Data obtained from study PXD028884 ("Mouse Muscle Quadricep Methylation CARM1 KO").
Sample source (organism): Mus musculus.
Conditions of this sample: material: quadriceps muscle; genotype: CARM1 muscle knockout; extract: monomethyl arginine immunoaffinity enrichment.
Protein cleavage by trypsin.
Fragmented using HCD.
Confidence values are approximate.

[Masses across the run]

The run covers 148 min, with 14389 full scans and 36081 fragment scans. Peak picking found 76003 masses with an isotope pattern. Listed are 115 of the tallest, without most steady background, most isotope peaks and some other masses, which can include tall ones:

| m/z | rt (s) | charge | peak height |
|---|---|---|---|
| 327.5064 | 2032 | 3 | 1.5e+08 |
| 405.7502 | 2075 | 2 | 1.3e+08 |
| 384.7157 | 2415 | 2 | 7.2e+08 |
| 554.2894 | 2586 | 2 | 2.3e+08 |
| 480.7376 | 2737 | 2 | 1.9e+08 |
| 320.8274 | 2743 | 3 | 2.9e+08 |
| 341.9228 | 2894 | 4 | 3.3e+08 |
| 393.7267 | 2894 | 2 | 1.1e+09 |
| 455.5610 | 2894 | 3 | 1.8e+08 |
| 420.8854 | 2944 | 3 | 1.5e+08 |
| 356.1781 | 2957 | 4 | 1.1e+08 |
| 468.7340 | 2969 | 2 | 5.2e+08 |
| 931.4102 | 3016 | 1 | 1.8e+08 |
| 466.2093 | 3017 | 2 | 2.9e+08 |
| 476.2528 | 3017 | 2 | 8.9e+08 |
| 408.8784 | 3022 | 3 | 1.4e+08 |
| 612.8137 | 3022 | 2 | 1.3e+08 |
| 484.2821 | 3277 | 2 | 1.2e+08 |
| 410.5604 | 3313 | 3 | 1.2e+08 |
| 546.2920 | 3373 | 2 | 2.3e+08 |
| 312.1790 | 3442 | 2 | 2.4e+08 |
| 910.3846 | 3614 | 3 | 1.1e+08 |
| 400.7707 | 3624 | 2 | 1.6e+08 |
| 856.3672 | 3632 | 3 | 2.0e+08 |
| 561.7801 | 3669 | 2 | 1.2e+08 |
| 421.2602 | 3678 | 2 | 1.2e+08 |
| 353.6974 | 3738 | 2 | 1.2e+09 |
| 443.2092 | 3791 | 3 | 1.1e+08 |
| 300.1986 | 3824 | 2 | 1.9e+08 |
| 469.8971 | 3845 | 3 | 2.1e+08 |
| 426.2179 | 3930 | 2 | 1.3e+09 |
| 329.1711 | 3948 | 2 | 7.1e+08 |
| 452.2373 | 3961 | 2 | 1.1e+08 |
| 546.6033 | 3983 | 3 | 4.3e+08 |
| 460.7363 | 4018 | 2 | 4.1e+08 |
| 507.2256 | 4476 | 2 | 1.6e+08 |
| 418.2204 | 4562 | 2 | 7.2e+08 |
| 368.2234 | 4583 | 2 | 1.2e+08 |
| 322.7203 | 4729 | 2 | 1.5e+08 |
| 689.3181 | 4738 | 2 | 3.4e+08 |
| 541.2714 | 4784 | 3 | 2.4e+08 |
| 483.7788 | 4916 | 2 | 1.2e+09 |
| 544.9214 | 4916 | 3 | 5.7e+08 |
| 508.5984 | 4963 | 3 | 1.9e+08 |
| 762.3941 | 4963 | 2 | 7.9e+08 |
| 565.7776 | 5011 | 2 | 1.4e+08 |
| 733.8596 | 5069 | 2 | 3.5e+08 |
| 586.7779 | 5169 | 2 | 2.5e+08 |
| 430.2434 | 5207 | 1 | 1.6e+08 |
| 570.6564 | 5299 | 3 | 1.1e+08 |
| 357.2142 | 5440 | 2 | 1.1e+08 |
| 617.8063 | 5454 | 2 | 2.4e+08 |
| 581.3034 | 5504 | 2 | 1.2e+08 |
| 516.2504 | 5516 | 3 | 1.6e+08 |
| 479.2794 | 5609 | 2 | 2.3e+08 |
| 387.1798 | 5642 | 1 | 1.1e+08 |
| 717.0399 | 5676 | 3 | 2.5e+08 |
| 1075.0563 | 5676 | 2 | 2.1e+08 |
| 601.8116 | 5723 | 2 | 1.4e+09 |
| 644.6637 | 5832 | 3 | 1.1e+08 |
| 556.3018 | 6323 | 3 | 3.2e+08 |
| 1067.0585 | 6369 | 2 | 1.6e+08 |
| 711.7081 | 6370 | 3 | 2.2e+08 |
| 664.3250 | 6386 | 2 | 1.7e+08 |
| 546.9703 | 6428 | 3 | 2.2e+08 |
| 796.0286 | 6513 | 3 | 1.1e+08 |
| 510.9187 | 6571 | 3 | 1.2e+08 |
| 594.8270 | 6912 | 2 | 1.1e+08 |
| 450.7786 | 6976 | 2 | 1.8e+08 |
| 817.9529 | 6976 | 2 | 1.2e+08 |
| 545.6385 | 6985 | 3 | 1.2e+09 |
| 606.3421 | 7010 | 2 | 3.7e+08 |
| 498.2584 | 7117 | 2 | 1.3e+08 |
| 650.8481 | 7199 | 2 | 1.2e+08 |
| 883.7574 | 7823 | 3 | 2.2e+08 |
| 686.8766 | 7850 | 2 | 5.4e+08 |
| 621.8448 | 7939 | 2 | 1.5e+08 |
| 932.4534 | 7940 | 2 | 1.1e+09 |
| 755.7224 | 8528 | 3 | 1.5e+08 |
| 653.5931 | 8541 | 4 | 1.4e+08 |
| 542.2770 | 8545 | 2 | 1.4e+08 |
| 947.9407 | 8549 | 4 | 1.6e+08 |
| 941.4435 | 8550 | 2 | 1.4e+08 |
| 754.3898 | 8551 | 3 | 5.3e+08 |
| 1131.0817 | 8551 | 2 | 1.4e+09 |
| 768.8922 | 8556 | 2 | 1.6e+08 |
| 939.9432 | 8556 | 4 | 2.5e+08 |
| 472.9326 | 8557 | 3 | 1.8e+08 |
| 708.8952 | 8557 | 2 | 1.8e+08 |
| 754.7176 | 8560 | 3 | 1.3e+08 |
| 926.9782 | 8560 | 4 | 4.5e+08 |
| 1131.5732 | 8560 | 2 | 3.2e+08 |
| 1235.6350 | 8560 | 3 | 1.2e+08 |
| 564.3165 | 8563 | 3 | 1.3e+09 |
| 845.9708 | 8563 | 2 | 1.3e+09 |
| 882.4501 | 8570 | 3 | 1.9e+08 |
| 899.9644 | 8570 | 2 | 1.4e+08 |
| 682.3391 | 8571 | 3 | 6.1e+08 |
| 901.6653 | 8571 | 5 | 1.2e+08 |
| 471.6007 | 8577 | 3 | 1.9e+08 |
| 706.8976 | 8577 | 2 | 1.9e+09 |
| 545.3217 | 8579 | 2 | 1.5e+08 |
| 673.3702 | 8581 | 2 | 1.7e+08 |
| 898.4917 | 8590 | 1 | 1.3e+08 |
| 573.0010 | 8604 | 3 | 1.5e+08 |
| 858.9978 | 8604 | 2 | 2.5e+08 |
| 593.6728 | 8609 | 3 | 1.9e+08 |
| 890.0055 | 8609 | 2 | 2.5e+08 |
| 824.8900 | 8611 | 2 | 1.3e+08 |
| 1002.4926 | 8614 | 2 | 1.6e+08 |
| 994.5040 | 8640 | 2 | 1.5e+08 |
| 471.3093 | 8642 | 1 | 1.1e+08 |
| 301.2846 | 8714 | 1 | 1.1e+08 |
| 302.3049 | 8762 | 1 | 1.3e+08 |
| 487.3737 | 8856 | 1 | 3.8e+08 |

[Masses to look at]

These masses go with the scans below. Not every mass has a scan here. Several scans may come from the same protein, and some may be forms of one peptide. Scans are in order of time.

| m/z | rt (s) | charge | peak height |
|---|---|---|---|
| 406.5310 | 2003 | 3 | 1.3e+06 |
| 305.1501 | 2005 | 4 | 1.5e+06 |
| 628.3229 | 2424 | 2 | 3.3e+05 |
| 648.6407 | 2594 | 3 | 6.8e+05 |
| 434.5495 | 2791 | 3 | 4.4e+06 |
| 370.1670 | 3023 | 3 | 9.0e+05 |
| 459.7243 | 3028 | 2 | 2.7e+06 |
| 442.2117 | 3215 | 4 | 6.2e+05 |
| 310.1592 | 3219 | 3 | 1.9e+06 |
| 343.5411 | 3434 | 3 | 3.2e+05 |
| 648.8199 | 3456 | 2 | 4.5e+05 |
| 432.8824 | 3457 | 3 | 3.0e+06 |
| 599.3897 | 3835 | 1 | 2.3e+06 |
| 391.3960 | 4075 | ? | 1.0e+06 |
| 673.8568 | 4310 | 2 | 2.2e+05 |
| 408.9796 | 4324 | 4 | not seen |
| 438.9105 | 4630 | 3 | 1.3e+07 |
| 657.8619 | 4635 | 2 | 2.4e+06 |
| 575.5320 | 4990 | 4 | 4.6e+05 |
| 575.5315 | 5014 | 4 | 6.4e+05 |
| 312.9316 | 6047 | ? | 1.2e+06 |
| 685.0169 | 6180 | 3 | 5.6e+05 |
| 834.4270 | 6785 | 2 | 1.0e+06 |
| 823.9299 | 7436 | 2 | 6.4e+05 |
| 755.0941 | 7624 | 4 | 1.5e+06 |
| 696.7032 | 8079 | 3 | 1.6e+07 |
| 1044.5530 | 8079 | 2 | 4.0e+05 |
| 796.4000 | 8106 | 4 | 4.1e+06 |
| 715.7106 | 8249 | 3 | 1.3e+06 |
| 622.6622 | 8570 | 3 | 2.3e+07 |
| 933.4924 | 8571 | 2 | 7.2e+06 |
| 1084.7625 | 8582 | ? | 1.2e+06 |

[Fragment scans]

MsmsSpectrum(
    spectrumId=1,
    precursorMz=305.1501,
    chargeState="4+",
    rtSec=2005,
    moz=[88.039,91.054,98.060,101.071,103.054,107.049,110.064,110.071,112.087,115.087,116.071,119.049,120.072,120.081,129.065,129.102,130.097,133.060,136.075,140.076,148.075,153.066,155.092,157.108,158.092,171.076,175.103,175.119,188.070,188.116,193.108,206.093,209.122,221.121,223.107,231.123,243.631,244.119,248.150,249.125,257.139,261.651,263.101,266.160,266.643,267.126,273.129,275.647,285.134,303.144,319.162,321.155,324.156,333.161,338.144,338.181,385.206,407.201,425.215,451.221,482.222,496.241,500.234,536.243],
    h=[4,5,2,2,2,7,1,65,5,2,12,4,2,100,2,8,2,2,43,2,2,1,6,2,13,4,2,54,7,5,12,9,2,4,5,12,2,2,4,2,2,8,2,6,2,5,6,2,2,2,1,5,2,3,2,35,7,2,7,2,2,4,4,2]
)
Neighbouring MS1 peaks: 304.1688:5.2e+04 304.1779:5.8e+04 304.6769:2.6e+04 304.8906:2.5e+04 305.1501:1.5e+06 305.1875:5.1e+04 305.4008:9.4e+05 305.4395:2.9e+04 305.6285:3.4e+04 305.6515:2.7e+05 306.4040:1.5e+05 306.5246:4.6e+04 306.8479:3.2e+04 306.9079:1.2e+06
Candidates:
#1 HKHFDQSYR, probability 0.99
Source protein: Myomesin 2 (Myom2, Q14BI5)
Ions assigned: y1 at 175.12, y2 at 338.18, y3 at 425.22, b2 at 266.16, b4 2+ at 275.65, b5 2+ at 333.16, y1-H2O at 157.11, y1-NH3 at 158.09, y2-NH3 at 321.16, y3-H2O at 407.20, y4-NH3 at 536.24, b2-H2O at 248.15, b3-H2O at 385.21, b3-H2O 2+ at 193.11, b4-H2O 2+ at 266.64, b5-H2O 2+ at 324.16, HF-CO internal at 257.14, FD internal at 263.10, HF internal at 285.13, immonium D at 88.04, immonium Q at 101.07, immonium H at 110.07, immonium R-NH3 at 112.09, immonium F at 120.08, immonium Y at 136.08

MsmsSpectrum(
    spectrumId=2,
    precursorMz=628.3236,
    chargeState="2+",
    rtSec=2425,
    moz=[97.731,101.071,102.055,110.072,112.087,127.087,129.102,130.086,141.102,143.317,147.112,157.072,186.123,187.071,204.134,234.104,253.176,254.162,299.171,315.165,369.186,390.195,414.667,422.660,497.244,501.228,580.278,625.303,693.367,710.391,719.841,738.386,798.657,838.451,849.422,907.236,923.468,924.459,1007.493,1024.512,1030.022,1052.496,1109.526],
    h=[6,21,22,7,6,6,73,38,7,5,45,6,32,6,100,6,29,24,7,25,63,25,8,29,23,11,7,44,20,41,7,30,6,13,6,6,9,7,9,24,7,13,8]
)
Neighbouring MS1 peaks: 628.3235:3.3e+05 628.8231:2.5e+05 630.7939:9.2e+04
Candidates: no confident match

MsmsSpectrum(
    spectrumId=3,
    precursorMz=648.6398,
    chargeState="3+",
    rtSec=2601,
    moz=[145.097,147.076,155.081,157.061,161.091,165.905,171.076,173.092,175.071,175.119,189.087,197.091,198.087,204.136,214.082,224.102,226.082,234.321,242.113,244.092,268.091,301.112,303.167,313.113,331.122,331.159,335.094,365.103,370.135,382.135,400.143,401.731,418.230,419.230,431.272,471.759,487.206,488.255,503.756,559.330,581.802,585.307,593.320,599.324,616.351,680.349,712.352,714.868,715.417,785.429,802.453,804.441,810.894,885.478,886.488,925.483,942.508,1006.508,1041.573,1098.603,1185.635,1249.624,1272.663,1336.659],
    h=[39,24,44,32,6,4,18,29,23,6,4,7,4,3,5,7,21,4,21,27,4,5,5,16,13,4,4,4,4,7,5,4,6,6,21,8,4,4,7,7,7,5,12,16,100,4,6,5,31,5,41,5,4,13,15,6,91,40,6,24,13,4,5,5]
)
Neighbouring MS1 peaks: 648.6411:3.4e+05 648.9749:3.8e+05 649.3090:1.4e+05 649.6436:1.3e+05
Candidates:
#1 ATSSSSSSSGVGM[Oxidation]SVGQGR[Methyl]GK, probability 0.85
Source protein: Lamin-B2 (Lmnb2, P21619)
Ions assigned: y2 at 204.14, y4 at 431.27, y5 at 559.33, y6 at 616.35, y7 at 715.42, y8 at 802.45, y8 2+ at 401.73, y10 at 1006.51, y10 2+ at 503.76, y12 2+ at 581.80, y13 at 1249.62, y14 at 1336.66, y15 2+ at 712.35, b2 at 173.09, y6-NH3 at 599.32, y8-NH3 at 785.43, y10-CH4SO at 942.51, y10-CH4SO 2+ at 471.76, y11-CH4SO at 1041.57, y12-CH4SO at 1098.60, y13-CH4SO at 1185.64, y14-CH4SO at 1272.66, y15-CH4SO 2+ at 680.35, b2-H2O at 155.08, b3-H2O at 242.11, a2 at 145.10, SS-CO internal at 147.08, SS-H2O internal at 157.06, TS-CO internal at 161.09, TS-H2O internal at 171.08, SS internal at 175.07, TS internal at 189.09, SSGV internal at 331.16

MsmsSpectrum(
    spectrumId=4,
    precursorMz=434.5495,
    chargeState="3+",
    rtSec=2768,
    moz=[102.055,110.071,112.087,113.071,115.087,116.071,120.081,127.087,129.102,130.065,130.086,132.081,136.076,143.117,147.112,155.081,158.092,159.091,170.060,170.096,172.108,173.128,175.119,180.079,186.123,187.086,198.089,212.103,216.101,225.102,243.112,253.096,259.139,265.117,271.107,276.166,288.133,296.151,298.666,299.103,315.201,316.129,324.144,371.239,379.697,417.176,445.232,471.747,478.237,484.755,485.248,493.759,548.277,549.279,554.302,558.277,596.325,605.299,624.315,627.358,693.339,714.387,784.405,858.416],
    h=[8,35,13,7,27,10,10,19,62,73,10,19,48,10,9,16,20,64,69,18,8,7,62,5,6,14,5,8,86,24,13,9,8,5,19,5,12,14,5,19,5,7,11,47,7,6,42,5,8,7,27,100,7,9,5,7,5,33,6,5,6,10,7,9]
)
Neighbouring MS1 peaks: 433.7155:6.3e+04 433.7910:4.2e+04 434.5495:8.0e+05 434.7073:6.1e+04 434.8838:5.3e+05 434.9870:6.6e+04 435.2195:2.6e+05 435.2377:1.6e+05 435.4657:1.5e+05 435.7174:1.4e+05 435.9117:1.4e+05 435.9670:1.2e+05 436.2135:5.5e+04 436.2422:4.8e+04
Candidates:
#1 WEPGGR[Methyl]GGGASTR, probability 0.85
Source protein: Cell death regulator Aven (Aven, Q9D9K3)
Ions assigned: y1 at 175.12, y2 at 276.17, y6 at 548.28, y7 at 605.30, y10 2+ at 445.23, y11 2+ at 493.76, y12 2+ at 558.28, b2 at 316.13, y1-NH3 at 158.09, y2-NH3 at 259.14, y8-NH3 2+ at 379.70, y11-H2O 2+ at 484.76, y11-NH3 2+ at 485.25, y12-H2O 2+ at 549.28, a2 at 288.13, PGG internal at 212.10, immonium E at 102.06, immonium R-NH3 at 112.09, immonium W at 159.09

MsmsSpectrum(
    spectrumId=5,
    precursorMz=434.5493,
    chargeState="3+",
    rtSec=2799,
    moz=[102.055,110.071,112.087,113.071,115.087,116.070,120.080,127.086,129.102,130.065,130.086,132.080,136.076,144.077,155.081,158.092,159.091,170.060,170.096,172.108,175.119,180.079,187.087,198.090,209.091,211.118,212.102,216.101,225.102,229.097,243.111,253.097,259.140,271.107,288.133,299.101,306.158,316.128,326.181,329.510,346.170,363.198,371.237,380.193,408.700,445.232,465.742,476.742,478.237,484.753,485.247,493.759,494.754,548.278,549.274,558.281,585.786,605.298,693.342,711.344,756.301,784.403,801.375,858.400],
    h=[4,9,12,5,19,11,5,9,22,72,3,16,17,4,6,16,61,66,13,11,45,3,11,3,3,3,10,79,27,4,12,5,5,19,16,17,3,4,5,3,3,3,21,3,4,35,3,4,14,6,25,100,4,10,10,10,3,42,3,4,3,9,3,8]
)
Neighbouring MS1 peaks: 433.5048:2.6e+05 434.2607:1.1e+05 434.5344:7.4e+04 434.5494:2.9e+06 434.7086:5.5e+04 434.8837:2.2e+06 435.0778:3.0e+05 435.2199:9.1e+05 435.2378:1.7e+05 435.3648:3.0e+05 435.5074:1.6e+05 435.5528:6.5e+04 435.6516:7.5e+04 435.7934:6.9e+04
Same precursor as scan 4. Shared peaks include that scan's b2, y1, y6, y7, y10 2+, y11 2+ and y12 2+.
Candidates:
#1 WEPGGR[Methyl]GGGASTR, probability 0.85
Source protein: Cell death regulator Aven (Aven, Q9D9K3)
Ions assigned: y1 at 175.12, y3 at 363.20, y6 at 548.28, y7 at 605.30, y10 2+ at 445.23, y11 2+ at 493.76, y11 3+ at 329.51, y12 2+ at 558.28, b2 at 316.13, y1-NH3 at 158.09, y2-NH3 at 259.14, y3-NH3 at 346.17, y11-H2O 2+ at 484.75, y11-NH3 2+ at 485.25, y12-H2O 2+ at 549.27, a2 at 288.13, PGG internal at 212.10, immonium E at 102.06, immonium R-NH3 at 112.09, immonium W at 159.09

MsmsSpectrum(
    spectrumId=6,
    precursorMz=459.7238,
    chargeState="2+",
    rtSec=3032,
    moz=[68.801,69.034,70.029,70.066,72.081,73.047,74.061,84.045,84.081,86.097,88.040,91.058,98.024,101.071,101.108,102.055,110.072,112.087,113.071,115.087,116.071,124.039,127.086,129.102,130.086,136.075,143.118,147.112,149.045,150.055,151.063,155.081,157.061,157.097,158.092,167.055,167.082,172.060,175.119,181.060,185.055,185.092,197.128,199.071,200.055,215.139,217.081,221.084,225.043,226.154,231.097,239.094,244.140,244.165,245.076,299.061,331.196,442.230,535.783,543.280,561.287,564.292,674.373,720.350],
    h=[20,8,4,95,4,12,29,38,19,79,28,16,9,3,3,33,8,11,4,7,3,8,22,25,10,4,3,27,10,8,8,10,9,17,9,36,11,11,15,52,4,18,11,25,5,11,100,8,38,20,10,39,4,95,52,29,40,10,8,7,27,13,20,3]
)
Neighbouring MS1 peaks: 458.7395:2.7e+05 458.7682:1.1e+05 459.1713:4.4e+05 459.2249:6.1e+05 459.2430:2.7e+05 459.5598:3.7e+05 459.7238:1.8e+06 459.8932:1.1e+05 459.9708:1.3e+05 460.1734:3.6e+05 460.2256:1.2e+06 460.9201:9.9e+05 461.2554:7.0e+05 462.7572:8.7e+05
Candidates:
#1 DELTESPK, probability 0.99
Source protein: SERPINE1 mRNA-binding protein 1 (Serbp1, Q9CY58)
Ions assigned: y1 at 147.11, y2 at 244.17, y3 at 331.20, y5 at 561.29, y6 at 674.37, b2 at 245.08, y1-H2O at 129.10, y1-NH3 at 130.09, y2-H2O at 226.15, y4-H2O at 442.23, y5-H2O at 543.28, a1 at 88.04, a2 at 217.08, SP-CO internal at 157.10, SP-H2O internal at 167.08, SP internal at 185.09, LT-H2O internal at 197.13, LT internal at 215.14, TE internal at 231.10, immonium P at 70.07, immonium T at 74.06, immonium E-H2O at 84.05, immonium K-NH3 at 84.08, immonium L/I at 86.10, immonium K at 101.11, immonium E at 102.06

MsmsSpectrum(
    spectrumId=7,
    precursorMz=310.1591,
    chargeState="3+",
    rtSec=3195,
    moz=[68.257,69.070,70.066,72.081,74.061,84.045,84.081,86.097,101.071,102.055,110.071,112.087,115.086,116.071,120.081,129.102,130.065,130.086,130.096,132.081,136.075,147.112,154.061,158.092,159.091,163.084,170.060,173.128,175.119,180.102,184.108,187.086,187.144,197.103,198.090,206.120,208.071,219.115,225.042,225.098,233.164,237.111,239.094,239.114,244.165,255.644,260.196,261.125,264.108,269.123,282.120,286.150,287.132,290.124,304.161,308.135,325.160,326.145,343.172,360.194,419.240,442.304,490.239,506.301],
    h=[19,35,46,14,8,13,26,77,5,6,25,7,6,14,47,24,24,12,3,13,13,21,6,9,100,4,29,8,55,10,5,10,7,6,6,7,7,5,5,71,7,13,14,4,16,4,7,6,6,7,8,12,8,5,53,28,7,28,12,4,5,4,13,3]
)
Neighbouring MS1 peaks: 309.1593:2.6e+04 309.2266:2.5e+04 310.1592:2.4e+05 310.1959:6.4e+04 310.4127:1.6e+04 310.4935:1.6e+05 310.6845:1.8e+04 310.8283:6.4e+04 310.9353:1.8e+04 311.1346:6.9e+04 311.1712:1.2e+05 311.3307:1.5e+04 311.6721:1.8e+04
Candidates:
#1 SHTIWER, probability 0.98
Source protein: Myomesin 2 (Myom2, Q14BI5)
Ions assigned: y1 at 175.12, y2 at 304.16, y3 at 490.24, b2 at 225.10, b3 at 326.15, y1-NH3 at 158.09, y2-H2O at 286.15, y2-NH3 at 287.13, y3-NH3 2+ at 237.11, b3-H2O at 308.14, a2 at 197.10, HT internal at 239.11, immonium T at 74.06, immonium E-H2O at 84.05, immonium L/I at 86.10, immonium E at 102.06, immonium H at 110.07, immonium R-NH3 at 112.09, immonium W at 159.09

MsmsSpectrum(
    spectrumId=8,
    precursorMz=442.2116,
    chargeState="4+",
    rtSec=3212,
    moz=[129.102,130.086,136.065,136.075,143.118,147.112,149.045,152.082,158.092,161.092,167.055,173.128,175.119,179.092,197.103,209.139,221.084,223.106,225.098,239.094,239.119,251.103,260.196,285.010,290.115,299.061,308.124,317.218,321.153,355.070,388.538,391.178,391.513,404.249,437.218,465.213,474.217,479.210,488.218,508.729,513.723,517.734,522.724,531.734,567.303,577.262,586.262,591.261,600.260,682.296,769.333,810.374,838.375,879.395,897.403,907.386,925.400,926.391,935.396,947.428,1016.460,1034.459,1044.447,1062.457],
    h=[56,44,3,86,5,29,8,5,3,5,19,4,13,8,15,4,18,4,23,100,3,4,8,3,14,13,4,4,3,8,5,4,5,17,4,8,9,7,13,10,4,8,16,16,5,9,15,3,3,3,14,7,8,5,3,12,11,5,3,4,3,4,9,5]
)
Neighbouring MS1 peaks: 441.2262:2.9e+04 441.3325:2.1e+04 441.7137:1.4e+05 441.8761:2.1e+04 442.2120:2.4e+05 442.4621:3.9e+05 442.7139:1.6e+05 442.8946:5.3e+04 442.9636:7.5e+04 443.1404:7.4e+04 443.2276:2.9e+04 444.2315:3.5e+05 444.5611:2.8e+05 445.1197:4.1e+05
Candidates: unidentified

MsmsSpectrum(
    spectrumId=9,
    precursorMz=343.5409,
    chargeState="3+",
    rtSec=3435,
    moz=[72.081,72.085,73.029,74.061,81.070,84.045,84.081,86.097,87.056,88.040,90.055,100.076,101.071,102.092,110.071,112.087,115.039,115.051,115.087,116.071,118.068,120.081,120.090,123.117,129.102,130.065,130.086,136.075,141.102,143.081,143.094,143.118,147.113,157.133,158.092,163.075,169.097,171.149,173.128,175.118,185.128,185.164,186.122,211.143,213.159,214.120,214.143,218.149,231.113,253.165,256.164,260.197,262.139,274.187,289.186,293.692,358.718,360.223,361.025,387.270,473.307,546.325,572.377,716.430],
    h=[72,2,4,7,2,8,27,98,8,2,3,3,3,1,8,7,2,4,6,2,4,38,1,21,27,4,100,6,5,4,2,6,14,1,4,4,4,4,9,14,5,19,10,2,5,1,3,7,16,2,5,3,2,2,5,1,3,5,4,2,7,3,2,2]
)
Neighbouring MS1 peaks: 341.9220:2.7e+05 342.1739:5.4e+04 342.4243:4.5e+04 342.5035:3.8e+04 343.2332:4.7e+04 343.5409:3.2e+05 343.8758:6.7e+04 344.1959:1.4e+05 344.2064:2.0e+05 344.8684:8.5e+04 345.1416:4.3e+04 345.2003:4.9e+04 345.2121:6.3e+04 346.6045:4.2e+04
Candidates:
#1 GGVVGIK[Carbamidomethyl]VDK, probability 0.50
Source protein: Fructose-bisphosphate aldolase A (Aldoa, P05064), if the peptide is right
Ions assigned: y1 at 147.11, y1 2+ at 74.06, y2 at 262.14, y4 at 546.33, y6 at 716.43, y6 2+ at 358.72, b2 at 115.05, b3 at 214.12, y1-H2O at 129.10, y1-NH3 at 130.09, a2 at 87.06, a3 at 186.12, GVV internal at 256.16, immonium V at 72.08, immonium K-NH3 at 84.08, immonium L/I at 86.10, immonium D at 88.04

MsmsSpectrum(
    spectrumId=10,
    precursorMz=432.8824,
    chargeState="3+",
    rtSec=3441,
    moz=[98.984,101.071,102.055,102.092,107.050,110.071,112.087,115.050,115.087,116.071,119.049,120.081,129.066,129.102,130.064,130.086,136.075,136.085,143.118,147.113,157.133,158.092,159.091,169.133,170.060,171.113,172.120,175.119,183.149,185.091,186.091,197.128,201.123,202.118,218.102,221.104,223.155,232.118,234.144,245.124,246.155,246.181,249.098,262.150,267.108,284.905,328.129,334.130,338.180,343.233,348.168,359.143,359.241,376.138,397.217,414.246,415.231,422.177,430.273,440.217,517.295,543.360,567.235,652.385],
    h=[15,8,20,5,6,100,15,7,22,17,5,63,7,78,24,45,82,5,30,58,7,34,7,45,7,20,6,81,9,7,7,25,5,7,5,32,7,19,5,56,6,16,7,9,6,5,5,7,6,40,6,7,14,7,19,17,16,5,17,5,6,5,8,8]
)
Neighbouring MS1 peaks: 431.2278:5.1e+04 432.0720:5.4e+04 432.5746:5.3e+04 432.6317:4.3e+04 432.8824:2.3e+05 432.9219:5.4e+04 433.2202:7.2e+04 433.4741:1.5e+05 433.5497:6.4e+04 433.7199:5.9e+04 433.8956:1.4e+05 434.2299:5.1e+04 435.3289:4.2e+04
Candidates:
#1 NWHEVNSSPVK, probability 0.99
Source protein: Myomesin 2 (Myom2, Q14BI5)
Ions assigned: y1 at 147.11, y2 at 246.18, y3 at 343.23, y3 2+ at 172.12, y5 at 517.30, b4 at 567.24, y1-H2O at 129.10, y1-NH3 at 130.09, immonium E at 102.06, immonium H at 110.07, immonium W at 159.09

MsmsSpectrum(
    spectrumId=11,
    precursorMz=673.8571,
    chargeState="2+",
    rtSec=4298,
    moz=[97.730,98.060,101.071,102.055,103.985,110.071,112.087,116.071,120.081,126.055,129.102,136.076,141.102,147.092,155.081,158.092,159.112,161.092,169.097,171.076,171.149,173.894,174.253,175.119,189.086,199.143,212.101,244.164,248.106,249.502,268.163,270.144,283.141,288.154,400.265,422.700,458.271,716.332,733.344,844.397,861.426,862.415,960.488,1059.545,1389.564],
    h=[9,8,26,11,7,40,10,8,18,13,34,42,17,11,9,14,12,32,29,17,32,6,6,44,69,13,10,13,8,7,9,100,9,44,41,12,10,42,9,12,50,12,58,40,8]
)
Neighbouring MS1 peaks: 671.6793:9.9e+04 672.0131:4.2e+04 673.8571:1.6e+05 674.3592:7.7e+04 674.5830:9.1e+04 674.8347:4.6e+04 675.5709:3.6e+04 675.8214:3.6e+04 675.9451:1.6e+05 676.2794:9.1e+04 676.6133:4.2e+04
Candidates:
#1 TSVVVQW[Dioxidation]DRPK, probability 0.85
Source protein: Myomesin 2 (Myom2, Q14BI5)
Ions assigned: y2 at 244.16, y3 at 400.27, y6 at 861.43, y7 at 960.49, y8 at 1059.55, b2 at 189.09, b3 at 288.15, y1-H2O at 129.10, y5-NH3 at 716.33, y6-NH3 at 844.40, y6-NH3 2+ at 422.70, b2-H2O at 171.08, b3-H2O at 270.14, a2 at 161.09, VV-CO internal at 171.15, VV internal at 199.14, immonium Q at 101.07, immonium R-NH3 at 112.09

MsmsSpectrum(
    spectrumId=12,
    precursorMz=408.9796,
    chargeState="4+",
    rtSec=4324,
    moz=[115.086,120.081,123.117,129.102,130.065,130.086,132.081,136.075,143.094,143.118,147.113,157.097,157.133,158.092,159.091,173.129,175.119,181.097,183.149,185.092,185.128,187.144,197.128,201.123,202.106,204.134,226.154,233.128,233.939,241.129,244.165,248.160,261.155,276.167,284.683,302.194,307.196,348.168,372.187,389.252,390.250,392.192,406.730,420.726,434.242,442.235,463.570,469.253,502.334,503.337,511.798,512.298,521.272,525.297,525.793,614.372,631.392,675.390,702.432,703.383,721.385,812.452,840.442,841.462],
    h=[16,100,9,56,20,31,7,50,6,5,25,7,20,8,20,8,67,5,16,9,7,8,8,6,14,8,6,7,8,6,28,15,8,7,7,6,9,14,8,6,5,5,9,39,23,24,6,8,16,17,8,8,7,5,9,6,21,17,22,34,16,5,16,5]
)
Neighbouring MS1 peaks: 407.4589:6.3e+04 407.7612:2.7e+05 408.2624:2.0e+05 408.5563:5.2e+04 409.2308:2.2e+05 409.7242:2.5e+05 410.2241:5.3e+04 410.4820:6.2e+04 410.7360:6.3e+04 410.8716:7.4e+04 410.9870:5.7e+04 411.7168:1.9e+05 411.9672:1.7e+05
Candidates:
#1 SR[Methyl]GFAGLHPIPPQGGK, probability 0.85
Source protein: Constitutive coactivator of PPAR-gamma-like protein 2 (Fam120c, Q8C3F2)
Ions assigned: y1 at 147.11, y2 at 204.13, y3 at 261.16, b3 2+ at 158.09, b7 at 703.38, b8 at 840.44, b8 2+ at 420.73, b9 2+ at 469.25, b10 2+ at 525.79, y1-H2O at 129.10, y1-NH3 at 130.09, y4-NH3 at 372.19, b2-NH3 at 241.13, a7 at 675.39, a8 at 812.45, immonium F at 120.08

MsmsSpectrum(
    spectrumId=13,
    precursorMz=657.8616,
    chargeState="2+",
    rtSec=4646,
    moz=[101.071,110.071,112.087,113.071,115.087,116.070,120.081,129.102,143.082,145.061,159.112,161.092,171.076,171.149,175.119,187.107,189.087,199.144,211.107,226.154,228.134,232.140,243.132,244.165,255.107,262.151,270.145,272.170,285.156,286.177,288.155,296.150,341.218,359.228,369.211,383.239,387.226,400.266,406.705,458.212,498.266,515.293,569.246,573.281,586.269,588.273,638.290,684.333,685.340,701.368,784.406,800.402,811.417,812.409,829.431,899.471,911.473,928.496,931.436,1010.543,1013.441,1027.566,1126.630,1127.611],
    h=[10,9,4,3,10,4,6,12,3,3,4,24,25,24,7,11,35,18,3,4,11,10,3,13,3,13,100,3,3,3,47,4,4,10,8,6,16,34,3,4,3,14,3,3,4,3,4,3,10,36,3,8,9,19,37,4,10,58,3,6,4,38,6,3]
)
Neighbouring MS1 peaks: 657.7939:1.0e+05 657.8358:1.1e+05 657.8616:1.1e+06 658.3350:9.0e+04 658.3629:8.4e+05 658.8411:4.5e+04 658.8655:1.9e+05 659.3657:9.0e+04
Compared with scan 11, this peptide measures about 31.99 Da lighter. The peaks in common include scan 11's b2, b3, y2 and y3. Shifted by that mass: that scan's y6 to 829.43, y7 to 928.50, y8 to 1027.57.
Candidates:
#1 TSVVVQWDRPK, probability 0.99
Source protein: Myomesin 2 (Myom2, Q14BI5)
Ions assigned: y2 at 244.17, y3 at 400.27, y4 at 515.29, y5 at 701.37, y6 at 829.43, y7 at 928.50, y8 at 1027.57, y9 at 1126.63, b2 at 189.09, b3 at 288.16, b4 at 387.23, y1-H2O at 129.10, y2-H2O at 226.15, y3-NH3 at 383.24, y4-NH3 at 498.27, y6-H2O at 811.42, y6-NH3 at 812.41, y6-NH3 2+ at 406.71, y7-NH3 at 911.47, y8-NH3 at 1010.54, b2-H2O at 171.08, b3-H2O at 270.15, b4-H2O at 369.21, a2 at 161.09, a4 at 359.23, SV-CO internal at 159.11, VV-CO internal at 171.15, SV internal at 187.11, VV internal at 199.14, VQ internal at 228.13, SVV internal at 286.18, WDR internal at 458.21, QWDR internal at 586.27, immonium Q at 101.07, immonium R-NH3 at 112.09

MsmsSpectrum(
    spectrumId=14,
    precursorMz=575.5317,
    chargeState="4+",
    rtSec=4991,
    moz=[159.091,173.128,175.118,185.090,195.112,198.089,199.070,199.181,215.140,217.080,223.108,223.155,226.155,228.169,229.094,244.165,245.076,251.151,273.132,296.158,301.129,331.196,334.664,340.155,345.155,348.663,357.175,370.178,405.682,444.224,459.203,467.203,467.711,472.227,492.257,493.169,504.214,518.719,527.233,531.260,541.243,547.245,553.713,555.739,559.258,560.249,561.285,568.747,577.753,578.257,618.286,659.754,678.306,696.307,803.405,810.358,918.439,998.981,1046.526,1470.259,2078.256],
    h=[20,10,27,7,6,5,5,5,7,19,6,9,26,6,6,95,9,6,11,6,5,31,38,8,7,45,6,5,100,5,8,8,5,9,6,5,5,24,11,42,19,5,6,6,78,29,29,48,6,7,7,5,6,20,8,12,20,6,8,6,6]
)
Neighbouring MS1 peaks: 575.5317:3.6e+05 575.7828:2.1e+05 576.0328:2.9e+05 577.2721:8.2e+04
Against scan 6, this peptide measures about 1380.66 Da heavier. The peaks in common include scan 6's y2, y3 and y5.
Candidates:
#1 [Carbamidomethyl]-RGGSGSHNWGTVKDELTESPK, probability 0.70
Source protein: SERPINE1 mRNA-binding protein 1 (Serbp1, Q9CY58), if the peptide is right
Ions assigned: y2 at 244.17, y3 at 331.20, y5 at 561.29, y7 at 803.41, y8 at 918.44, y9 at 1046.53, b5 at 472.23, b6 at 559.26, b7 at 696.31, b7 2+ at 348.66, b8 at 810.36, b8 2+ at 405.68, b10 2+ at 527.23, b11 2+ at 577.75, y2-H2O at 226.16, b6-H2O at 541.24, b7-H2O at 678.31, b7-NH3 2+ at 340.16, b10-NH3 2+ at 518.72, b11-H2O 2+ at 568.75, b12-H2O 2+ at 618.29, a6 at 531.26, SP internal at 185.09, ES-H2O internal at 199.07, LT internal at 215.14, ES internal at 217.08, VK internal at 228.17, DE internal at 245.08, NW-CO internal at 273.13, NW internal at 301.13, WGT internal at 345.16, WGTV internal at 444.22, immonium W at 159.09, b11 2+ iso1 at 578.26

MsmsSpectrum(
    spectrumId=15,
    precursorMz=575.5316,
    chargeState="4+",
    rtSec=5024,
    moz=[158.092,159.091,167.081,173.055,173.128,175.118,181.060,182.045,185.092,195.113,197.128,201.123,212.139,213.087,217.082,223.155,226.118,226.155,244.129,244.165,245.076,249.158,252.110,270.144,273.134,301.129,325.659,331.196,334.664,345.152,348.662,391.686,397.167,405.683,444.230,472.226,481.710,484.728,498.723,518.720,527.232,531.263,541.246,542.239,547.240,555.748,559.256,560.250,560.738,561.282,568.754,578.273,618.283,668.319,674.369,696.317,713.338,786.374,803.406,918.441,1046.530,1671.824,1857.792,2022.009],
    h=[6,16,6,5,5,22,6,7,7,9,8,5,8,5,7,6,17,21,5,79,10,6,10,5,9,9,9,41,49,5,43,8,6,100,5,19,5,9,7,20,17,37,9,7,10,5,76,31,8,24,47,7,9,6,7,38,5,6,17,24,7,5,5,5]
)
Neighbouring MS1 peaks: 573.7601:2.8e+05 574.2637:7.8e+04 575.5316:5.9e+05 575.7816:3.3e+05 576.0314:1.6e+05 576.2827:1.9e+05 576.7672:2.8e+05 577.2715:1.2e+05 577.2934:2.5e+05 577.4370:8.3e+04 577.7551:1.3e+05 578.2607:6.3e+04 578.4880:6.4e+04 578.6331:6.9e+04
Relative to scan 6, the neutral mass is about 1380.66 Da heavier. The peaks in common include that scan's y2, y3, y5 and y6.
Candidates:
#1 [Carbamidomethyl]-RGGSGSHNWGTVKDELTESPK, probability 0.65
Source protein: SERPINE1 mRNA-binding protein 1 (Serbp1, Q9CY58), if the peptide is right
Ions assigned: y2 at 244.17, y3 at 331.20, y5 at 561.28, y6 at 674.37, y7 at 803.41, y8 at 918.44, y9 at 1046.53, b5 at 472.23, b6 at 559.26, b7 at 696.32, b7 2+ at 348.66, b8 2+ at 405.68, b9 2+ at 498.72, b10 2+ at 527.23, y2-H2O at 226.16, b6-H2O at 541.25, b8-NH3 2+ at 397.17, b10-NH3 2+ at 518.72, b11-H2O 2+ at 568.75, b12-H2O 2+ at 618.28, a5 at 444.23, a6 at 531.26, a7 at 668.32, SP-H2O internal at 167.08, TV-CO internal at 173.13, SP internal at 185.09, TV internal at 201.12, ES internal at 217.08, KD internal at 244.13, DE internal at 245.08, HN internal at 252.11, NW-CO internal at 273.13, NW internal at 301.13, WGT internal at 345.15, immonium W at 159.09

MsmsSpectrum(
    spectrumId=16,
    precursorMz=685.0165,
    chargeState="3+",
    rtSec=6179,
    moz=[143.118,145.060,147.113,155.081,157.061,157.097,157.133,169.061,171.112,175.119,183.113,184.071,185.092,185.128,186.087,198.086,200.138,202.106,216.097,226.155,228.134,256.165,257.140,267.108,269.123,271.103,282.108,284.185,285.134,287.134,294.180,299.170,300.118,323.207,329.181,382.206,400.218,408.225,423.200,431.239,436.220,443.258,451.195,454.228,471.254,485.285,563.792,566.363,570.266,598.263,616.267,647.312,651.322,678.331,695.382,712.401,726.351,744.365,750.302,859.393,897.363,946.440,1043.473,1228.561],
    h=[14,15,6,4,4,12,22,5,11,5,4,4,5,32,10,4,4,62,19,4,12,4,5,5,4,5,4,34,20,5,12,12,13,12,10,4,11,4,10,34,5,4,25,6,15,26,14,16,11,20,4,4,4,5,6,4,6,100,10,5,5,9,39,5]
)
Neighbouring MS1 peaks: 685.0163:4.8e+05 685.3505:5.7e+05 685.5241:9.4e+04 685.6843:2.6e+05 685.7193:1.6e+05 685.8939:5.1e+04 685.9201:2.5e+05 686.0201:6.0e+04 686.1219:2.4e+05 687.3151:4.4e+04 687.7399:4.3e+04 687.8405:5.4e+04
Candidates:
#1 IAATNLAGIGQPSDPSEHFK, probability 0.99
Source protein: Myomesin 2 (Myom2, Q14BI5)
Ions assigned: y1 at 147.11, y2 at 294.18, y3 at 431.24, y5 at 647.31, y6 at 744.37, y7 at 859.39, y9 at 1043.47, y11 at 1228.56, b2 at 185.13, b3 at 256.17, b5 at 471.25, b8 at 712.40, y6-H2O at 726.35, b5-NH3 at 454.23, a2 at 157.13, a5 at 443.26, GIG internal at 228.13, ATN-H2O internal at 269.12, PSD-H2O internal at 282.11, ATN internal at 287.13, NLA internal at 299.17, PSD internal at 300.12, TNL internal at 329.18, ATNL internal at 400.22, PSEH internal at 451.20, PSEHF internal at 598.26

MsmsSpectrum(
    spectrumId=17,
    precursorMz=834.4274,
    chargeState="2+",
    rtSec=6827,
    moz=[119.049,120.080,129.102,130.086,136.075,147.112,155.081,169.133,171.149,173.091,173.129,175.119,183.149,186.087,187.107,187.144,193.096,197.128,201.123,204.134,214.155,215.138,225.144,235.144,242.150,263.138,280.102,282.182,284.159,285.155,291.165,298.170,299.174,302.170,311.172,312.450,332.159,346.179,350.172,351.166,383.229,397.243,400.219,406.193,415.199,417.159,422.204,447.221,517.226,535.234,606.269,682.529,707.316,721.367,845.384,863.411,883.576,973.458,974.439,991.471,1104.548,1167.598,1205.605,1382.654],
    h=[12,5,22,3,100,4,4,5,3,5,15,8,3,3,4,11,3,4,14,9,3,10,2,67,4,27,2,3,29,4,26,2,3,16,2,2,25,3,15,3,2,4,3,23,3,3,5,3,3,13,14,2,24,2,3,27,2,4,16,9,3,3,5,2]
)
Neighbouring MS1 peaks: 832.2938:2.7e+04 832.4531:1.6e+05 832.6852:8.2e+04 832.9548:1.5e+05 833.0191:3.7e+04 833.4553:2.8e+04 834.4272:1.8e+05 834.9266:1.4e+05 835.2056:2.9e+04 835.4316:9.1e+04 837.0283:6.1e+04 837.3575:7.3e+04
Candidates:
#1 YVSLTIQGVTAEDSGK, probability 0.99
Source protein: Myomesin 2 (Myom2, Q14BI5)
Ions assigned: y1 at 147.11, y2 at 204.13, y3 at 291.17, y4 at 406.19, y5 at 535.23, y6 at 606.27, y7 at 707.32, y9 at 863.41, y10 at 991.47, y11 at 1104.55, y12 at 1205.61, b2 at 263.14, b3 at 350.17, y1-H2O at 129.10, y1-NH3 at 130.09, y2-NH3 at 187.11, y5-H2O at 517.23, y10-H2O at 973.46, y10-NH3 at 974.44, b3-H2O at 332.16, a2 at 235.14, TA-H2O internal at 155.08, TA internal at 173.09, SL-CO internal at 173.13, QG internal at 186.09, LT-CO internal at 187.14, LT-H2O internal at 197.13, SL internal at 201.12, IQ-CO internal at 214.16, LT internal at 215.14, IQ internal at 242.15, SLT-H2O internal at 284.16, QGV internal at 285.16, SLT internal at 302.17, TIQG internal at 400.22, TAED internal at 417.16, immonium Y at 136.08

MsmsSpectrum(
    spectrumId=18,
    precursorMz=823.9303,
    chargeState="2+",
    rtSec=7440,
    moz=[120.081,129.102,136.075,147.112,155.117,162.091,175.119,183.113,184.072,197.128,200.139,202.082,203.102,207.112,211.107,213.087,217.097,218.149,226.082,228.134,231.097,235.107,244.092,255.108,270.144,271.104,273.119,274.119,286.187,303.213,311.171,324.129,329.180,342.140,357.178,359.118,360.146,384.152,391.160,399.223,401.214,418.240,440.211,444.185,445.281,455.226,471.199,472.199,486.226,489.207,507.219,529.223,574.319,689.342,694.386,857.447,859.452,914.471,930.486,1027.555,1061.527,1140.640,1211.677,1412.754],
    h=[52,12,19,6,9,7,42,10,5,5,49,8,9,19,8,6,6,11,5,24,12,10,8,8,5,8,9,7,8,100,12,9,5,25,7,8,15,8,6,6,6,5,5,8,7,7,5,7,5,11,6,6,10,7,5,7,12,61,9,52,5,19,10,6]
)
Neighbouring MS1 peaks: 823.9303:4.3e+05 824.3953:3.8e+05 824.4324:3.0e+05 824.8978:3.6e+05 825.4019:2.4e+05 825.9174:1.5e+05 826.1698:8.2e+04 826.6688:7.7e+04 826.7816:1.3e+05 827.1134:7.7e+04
Candidates:
#1 FSGGSAIIGYYLDKR, probability 0.99
Source protein: Myomesin 2 (Myom2, Q14BI5)
Ions assigned: y1 at 175.12, y2 at 303.21, y3 at 418.24, y5 at 694.39, y6 at 857.45, y7 at 914.47, y8 at 1027.56, y9 at 1140.64, y10 at 1211.68, y13 at 1412.75, b2 at 235.11, b6 at 507.22, y2-NH3 at 286.19, y3-NH3 at 401.21, b2-H2O at 217.10, b3-H2O at 274.12, b6-H2O at 489.21, a2 at 207.11, SGG-H2O internal at 184.07, SGG internal at 202.08, GGSA internal at 273.12, GYY internal at 384.15, immonium F at 120.08, immonium Y at 136.08
Looks chimeric with: NLTEEMAGLDENIAK (2+, m/z 824.40): y1 at 147.11, y2 at 218.15, b2 at 228.13, b3 at 329.18, y5 at 574.32, y6 at 689.34, y8 at 859.45, y9 at 930.49, y10 at 1061.53

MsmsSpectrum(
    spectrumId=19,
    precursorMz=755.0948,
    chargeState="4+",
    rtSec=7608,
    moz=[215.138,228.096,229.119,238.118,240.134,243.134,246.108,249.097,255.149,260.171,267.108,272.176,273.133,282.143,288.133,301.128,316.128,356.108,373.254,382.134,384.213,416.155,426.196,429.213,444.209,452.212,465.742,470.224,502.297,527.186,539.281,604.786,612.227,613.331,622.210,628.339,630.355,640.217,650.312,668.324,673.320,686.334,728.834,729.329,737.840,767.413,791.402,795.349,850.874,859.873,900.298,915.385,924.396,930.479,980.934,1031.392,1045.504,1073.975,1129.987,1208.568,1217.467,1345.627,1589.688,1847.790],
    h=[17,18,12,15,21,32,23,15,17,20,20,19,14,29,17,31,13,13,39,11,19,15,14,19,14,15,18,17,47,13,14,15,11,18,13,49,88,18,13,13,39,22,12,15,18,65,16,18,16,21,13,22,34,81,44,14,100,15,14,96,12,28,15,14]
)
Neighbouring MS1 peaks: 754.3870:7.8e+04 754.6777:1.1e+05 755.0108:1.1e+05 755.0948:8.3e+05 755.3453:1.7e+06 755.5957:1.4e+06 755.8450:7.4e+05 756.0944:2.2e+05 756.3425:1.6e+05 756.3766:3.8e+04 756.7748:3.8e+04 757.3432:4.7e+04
Candidates:
#1 ANPTTGSLEWLEEDEHYDYHQEIAR[Methyl], probability 0.85
Source protein: Protein arginine N-methyltransferase 7 (Prmt7, Q922X9)
Ions assigned: y2 at 260.17, y3 at 373.25, y4 at 502.30, y5 at 630.36, y6 at 767.41, y6 2+ at 384.21, y7 at 930.48, y7 2+ at 465.74, y8 at 1045.50, y9 at 1208.57, y9 2+ at 604.79, y10 at 1345.63, y10 2+ at 673.32, y11 2+ at 737.84, y12 at 1589.69, y12 2+ at 795.35, y13 2+ at 859.87, y14 at 1847.79, y14 2+ at 924.40, y15 2+ at 980.93, y16 2+ at 1073.98, y5-NH3 at 613.33, y11-H2O 2+ at 728.83, y11-NH3 2+ at 729.33, y13-H2O 2+ at 850.87, y14-H2O 2+ at 915.39, y17-NH3 2+ at 1129.99, LE-CO internal at 215.14, TGS-H2O internal at 228.10, LE internal at 243.13, TGS internal at 246.11, EH-H2O internal at 249.10, EH internal at 267.11, HY-CO internal at 273.13, EW-CO internal at 288.13, HY internal at 301.13, EW internal at 316.13, DEH internal at 382.13, HYD internal at 416.16, LEW internal at 429.21, PTTGS internal at 444.21

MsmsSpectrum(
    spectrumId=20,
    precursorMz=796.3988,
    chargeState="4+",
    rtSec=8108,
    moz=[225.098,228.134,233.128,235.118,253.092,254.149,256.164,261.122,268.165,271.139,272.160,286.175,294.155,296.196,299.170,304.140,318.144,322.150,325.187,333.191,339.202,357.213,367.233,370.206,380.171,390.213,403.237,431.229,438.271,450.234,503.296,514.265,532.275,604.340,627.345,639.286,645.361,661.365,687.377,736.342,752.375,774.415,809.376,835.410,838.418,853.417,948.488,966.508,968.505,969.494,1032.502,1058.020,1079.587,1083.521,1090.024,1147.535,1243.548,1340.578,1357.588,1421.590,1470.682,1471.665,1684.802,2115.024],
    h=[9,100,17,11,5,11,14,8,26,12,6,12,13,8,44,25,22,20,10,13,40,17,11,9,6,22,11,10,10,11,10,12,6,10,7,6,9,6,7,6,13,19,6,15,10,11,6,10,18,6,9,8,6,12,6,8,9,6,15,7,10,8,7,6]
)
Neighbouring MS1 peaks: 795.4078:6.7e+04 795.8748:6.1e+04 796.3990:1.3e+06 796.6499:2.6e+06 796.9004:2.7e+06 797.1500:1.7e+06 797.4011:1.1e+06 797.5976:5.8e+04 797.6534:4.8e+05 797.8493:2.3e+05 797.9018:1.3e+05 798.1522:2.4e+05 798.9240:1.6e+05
Candidates:
#1 VQAALTVPSHPYGITLLNC[Carbamidomethyl]DGHSM[Oxidation]TLGWK, probability 0.90
Source protein: Myomesin 2 (Myom2, Q14BI5)
Ions assigned: y2 at 333.19, y3 at 390.21, y4 at 503.30, y5 at 604.34, y7 at 838.42, y9 at 1032.50, y10 at 1147.54, y12 at 1421.59, y19 2+ at 1090.02, b2 at 228.13, b3 at 299.17, b4 at 370.21, y6-CH4SO at 687.38, y7-CH4SO at 774.42, y10-CH4SO at 1083.52, y11-CH4SO at 1243.55, y12-CH4SO at 1357.59, y13-CH4SO at 1470.68, y15-CH4SO at 1684.80, y19-CH4SO at 2115.02, y19-CH4SO 2+ at 1058.02, GIT-H2O internal at 254.15, AAL internal at 256.16, ALT-H2O internal at 268.17, QAA internal at 271.14, GIT internal at 272.16, ALT internal at 286.18, PSH-H2O internal at 304.14, PYG internal at 318.14, PSH internal at 322.15, AALT internal at 357.21, PYGI internal at 431.23, PYGIT internal at 532.28, PSHPYG internal at 639.29, PYGITL internal at 645.36

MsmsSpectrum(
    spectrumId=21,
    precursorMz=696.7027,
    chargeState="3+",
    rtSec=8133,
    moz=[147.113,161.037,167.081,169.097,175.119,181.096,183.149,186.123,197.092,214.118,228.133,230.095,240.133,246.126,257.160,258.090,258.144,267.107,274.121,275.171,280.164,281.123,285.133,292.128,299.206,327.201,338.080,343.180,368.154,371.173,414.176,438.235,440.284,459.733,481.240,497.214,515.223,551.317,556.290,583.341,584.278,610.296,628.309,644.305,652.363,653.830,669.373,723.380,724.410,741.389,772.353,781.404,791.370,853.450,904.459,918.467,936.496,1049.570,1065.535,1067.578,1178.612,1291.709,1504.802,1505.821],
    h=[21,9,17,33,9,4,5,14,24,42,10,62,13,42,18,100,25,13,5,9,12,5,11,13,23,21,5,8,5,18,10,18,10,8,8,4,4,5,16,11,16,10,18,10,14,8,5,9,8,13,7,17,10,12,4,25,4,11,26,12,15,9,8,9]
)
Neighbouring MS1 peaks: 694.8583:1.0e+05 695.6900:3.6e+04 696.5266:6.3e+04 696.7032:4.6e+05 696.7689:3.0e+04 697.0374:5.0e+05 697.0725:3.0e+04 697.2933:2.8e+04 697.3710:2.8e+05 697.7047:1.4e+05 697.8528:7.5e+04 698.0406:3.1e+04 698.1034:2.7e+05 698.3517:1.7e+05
Candidates:
#1 VNPC[Carbamidomethyl]IGGVILFHETLYQK, probability 0.99
Source protein: Fructose-bisphosphate aldolase A (Aldoa, P05064)
Ions assigned: y1 at 147.11, y2 at 275.17, y3 at 438.24, y4 at 551.32, y5 at 652.36, y6 at 781.40, y7 at 918.47, y7 2+ at 459.73, y8 at 1065.54, y9 at 1178.61, y10 at 1291.71, y12 2+ at 724.41, y13 at 1504.80, b2 at 214.12, b5 at 584.28, y2-H2O at 257.16, y2-NH3 at 258.14, b2-NH3 at 197.09, a2 at 186.12, a5 at 556.29, IGG internal at 228.13, IGGV internal at 327.20, HET internal at 368.15, PC[Carbamidomethyl]I internal at 371.17, FHE internal at 414.18, HETL internal at 481.24, FHET internal at 515.22

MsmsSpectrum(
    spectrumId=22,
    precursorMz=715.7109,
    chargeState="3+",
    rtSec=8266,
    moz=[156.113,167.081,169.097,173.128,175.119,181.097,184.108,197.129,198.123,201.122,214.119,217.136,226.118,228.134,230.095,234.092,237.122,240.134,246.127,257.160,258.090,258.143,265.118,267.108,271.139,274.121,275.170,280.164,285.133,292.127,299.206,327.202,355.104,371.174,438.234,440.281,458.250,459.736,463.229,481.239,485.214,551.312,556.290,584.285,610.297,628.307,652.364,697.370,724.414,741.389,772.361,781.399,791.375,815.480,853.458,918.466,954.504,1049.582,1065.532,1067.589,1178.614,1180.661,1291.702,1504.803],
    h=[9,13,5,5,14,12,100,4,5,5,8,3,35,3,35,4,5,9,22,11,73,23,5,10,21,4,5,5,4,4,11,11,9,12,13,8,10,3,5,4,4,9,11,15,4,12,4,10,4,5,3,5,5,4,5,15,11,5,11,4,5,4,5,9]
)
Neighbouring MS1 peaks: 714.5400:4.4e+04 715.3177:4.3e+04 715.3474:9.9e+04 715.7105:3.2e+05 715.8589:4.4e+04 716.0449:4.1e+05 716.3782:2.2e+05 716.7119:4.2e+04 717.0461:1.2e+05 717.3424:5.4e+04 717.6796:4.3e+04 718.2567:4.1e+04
Candidates: unassigned

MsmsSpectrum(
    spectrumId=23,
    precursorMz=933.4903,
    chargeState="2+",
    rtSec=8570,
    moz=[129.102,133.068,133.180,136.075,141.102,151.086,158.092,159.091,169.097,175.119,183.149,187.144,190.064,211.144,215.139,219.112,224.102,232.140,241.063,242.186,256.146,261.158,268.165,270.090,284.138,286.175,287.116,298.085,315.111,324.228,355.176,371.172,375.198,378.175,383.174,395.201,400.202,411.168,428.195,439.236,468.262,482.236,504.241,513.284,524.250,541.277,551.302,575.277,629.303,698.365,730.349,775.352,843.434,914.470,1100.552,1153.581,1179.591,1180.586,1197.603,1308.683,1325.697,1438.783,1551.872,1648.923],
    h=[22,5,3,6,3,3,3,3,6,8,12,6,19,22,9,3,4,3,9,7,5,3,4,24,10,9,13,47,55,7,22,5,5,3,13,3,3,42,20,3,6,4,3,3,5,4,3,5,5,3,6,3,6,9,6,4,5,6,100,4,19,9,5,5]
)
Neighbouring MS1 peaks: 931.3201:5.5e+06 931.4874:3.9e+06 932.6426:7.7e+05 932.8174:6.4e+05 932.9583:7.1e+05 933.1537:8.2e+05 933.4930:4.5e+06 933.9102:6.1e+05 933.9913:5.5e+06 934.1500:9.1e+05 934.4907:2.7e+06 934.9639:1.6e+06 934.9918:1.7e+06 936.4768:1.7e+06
Candidates:
#1 [Carbamidomethyl]-C[Carbamidomethyl]PLLKPWALTFSYGR, probability 0.90
Source protein: Fructose-bisphosphate aldolase A (Aldoa, P05064)
Ions assigned: y1 at 175.12, y2 at 232.14, y3 at 395.20, y4 at 482.24, y5 at 629.30, y6 at 730.35, y7 at 843.43, y8 at 914.47, y9 at 1100.55, y10 at 1197.60, y11 at 1325.70, y12 at 1438.78, y13 at 1551.87, y14 at 1648.92, b2 at 315.11, b3 at 428.20, b4 at 541.28, y1-NH3 at 158.09, y3-NH3 at 378.18, y10-H2O at 1179.59, y10-NH3 at 1180.59, y11-NH3 at 1308.68, a1 at 190.06, a2 at 287.12, a3 at 400.20, a4 at 513.28, PL-CO internal at 183.15, LT-CO internal at 187.14, PL internal at 211.14, LT internal at 215.14, LK internal at 242.19, PW-CO internal at 256.15, ALT-H2O internal at 268.17, PW internal at 284.14, ALT internal at 286.18, PLL internal at 324.23, PWA internal at 355.18, PWAL internal at 468.26, immonium Y at 136.08, immonium W at 159.09

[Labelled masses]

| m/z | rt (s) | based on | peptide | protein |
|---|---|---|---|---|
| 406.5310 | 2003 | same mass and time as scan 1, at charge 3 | HKHFDQSYR | Myom2 |
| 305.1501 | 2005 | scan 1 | HKHFDQSYR | Myom2 |
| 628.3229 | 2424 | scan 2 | unlabelled | - |
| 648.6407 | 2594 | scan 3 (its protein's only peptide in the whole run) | ATSSSSSSSGVGM[Oxidation]SVGQGR[Methyl]GK | Lmnb2 (rests on one peptide) |
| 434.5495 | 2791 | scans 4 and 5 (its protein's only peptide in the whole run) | WEPGGR[Methyl]GGGASTR | Aven (rests on one peptide) |
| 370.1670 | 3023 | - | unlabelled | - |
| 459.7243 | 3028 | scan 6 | DELTESPK | Serbp1 |
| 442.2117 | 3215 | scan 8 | unlabelled | - |
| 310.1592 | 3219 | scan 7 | SHTIWER | Myom2 |
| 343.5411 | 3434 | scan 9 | GGVVGIK[Carbamidomethyl]VDK (only a guess) | Aldoa, if the peptide is right |
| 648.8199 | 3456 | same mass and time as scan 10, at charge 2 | NWHEVNSSPVK | Myom2 |
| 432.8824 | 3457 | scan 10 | NWHEVNSSPVK | Myom2 |
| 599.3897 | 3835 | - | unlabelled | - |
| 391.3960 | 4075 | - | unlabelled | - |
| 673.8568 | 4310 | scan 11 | TSVVVQW[Dioxidation]DRPK | Myom2 |
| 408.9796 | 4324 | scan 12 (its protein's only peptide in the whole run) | SR[Methyl]GFAGLHPIPPQGGK | Fam120c (rests on one peptide) |
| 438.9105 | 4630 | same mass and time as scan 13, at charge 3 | TSVVVQWDRPK | Myom2 |
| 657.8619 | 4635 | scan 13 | TSVVVQWDRPK | Myom2 |
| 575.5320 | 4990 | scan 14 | [Carbamidomethyl]-RGGSGSHNWGTVKDELTESPK (uncertain) | Serbp1, if the peptide is right |
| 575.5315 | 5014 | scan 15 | [Carbamidomethyl]-RGGSGSHNWGTVKDELTESPK (uncertain) | Serbp1, if the peptide is right |
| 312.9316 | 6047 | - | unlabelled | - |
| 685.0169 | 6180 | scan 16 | IAATNLAGIGQPSDPSEHFK | Myom2 |
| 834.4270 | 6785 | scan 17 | YVSLTIQGVTAEDSGK | Myom2 |
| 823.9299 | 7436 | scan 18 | FSGGSAIIGYYLDKR | Myom2 |
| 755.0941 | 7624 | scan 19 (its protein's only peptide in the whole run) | ANPTTGSLEWLEEDEHYDYHQEIAR[Methyl] | Prmt7 (rests on one peptide) |
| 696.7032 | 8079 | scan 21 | VNPC[Carbamidomethyl]IGGVILFHETLYQK | Aldoa |
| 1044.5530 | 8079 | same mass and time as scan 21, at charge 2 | VNPC[Carbamidomethyl]IGGVILFHETLYQK | Aldoa |
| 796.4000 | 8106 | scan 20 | VQAALTVPSHPYGITLLNC[Carbamidomethyl]DGHSM[Oxidation]TLGWK | Myom2 |
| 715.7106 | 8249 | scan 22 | unlabelled | - |
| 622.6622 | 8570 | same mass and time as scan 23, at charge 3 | [Carbamidomethyl]-C[Carbamidomethyl]PLLKPWALTFSYGR | Aldoa |
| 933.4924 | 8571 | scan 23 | [Carbamidomethyl]-C[Carbamidomethyl]PLLKPWALTFSYGR | Aldoa |
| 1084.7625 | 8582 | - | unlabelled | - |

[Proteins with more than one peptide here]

- Scans 1, 7, 10, 11, 13, 16, 17, 18 and 20: 8 peptides of Myomesin 2 (Myom2, Q14BI5). These scans cover residues 13-21, 162-168, 626-636, 704-732, 736-750, 756-766, 785-804 and 1400-1415 of its 1463 residues.
- Scans 21 and 23: 2 peptides of Fructose-bisphosphate aldolase A (Aldoa, P05064). These scans cover residues 70-87 and 290-304 of its 364 residues. Scan 9 may belong here too.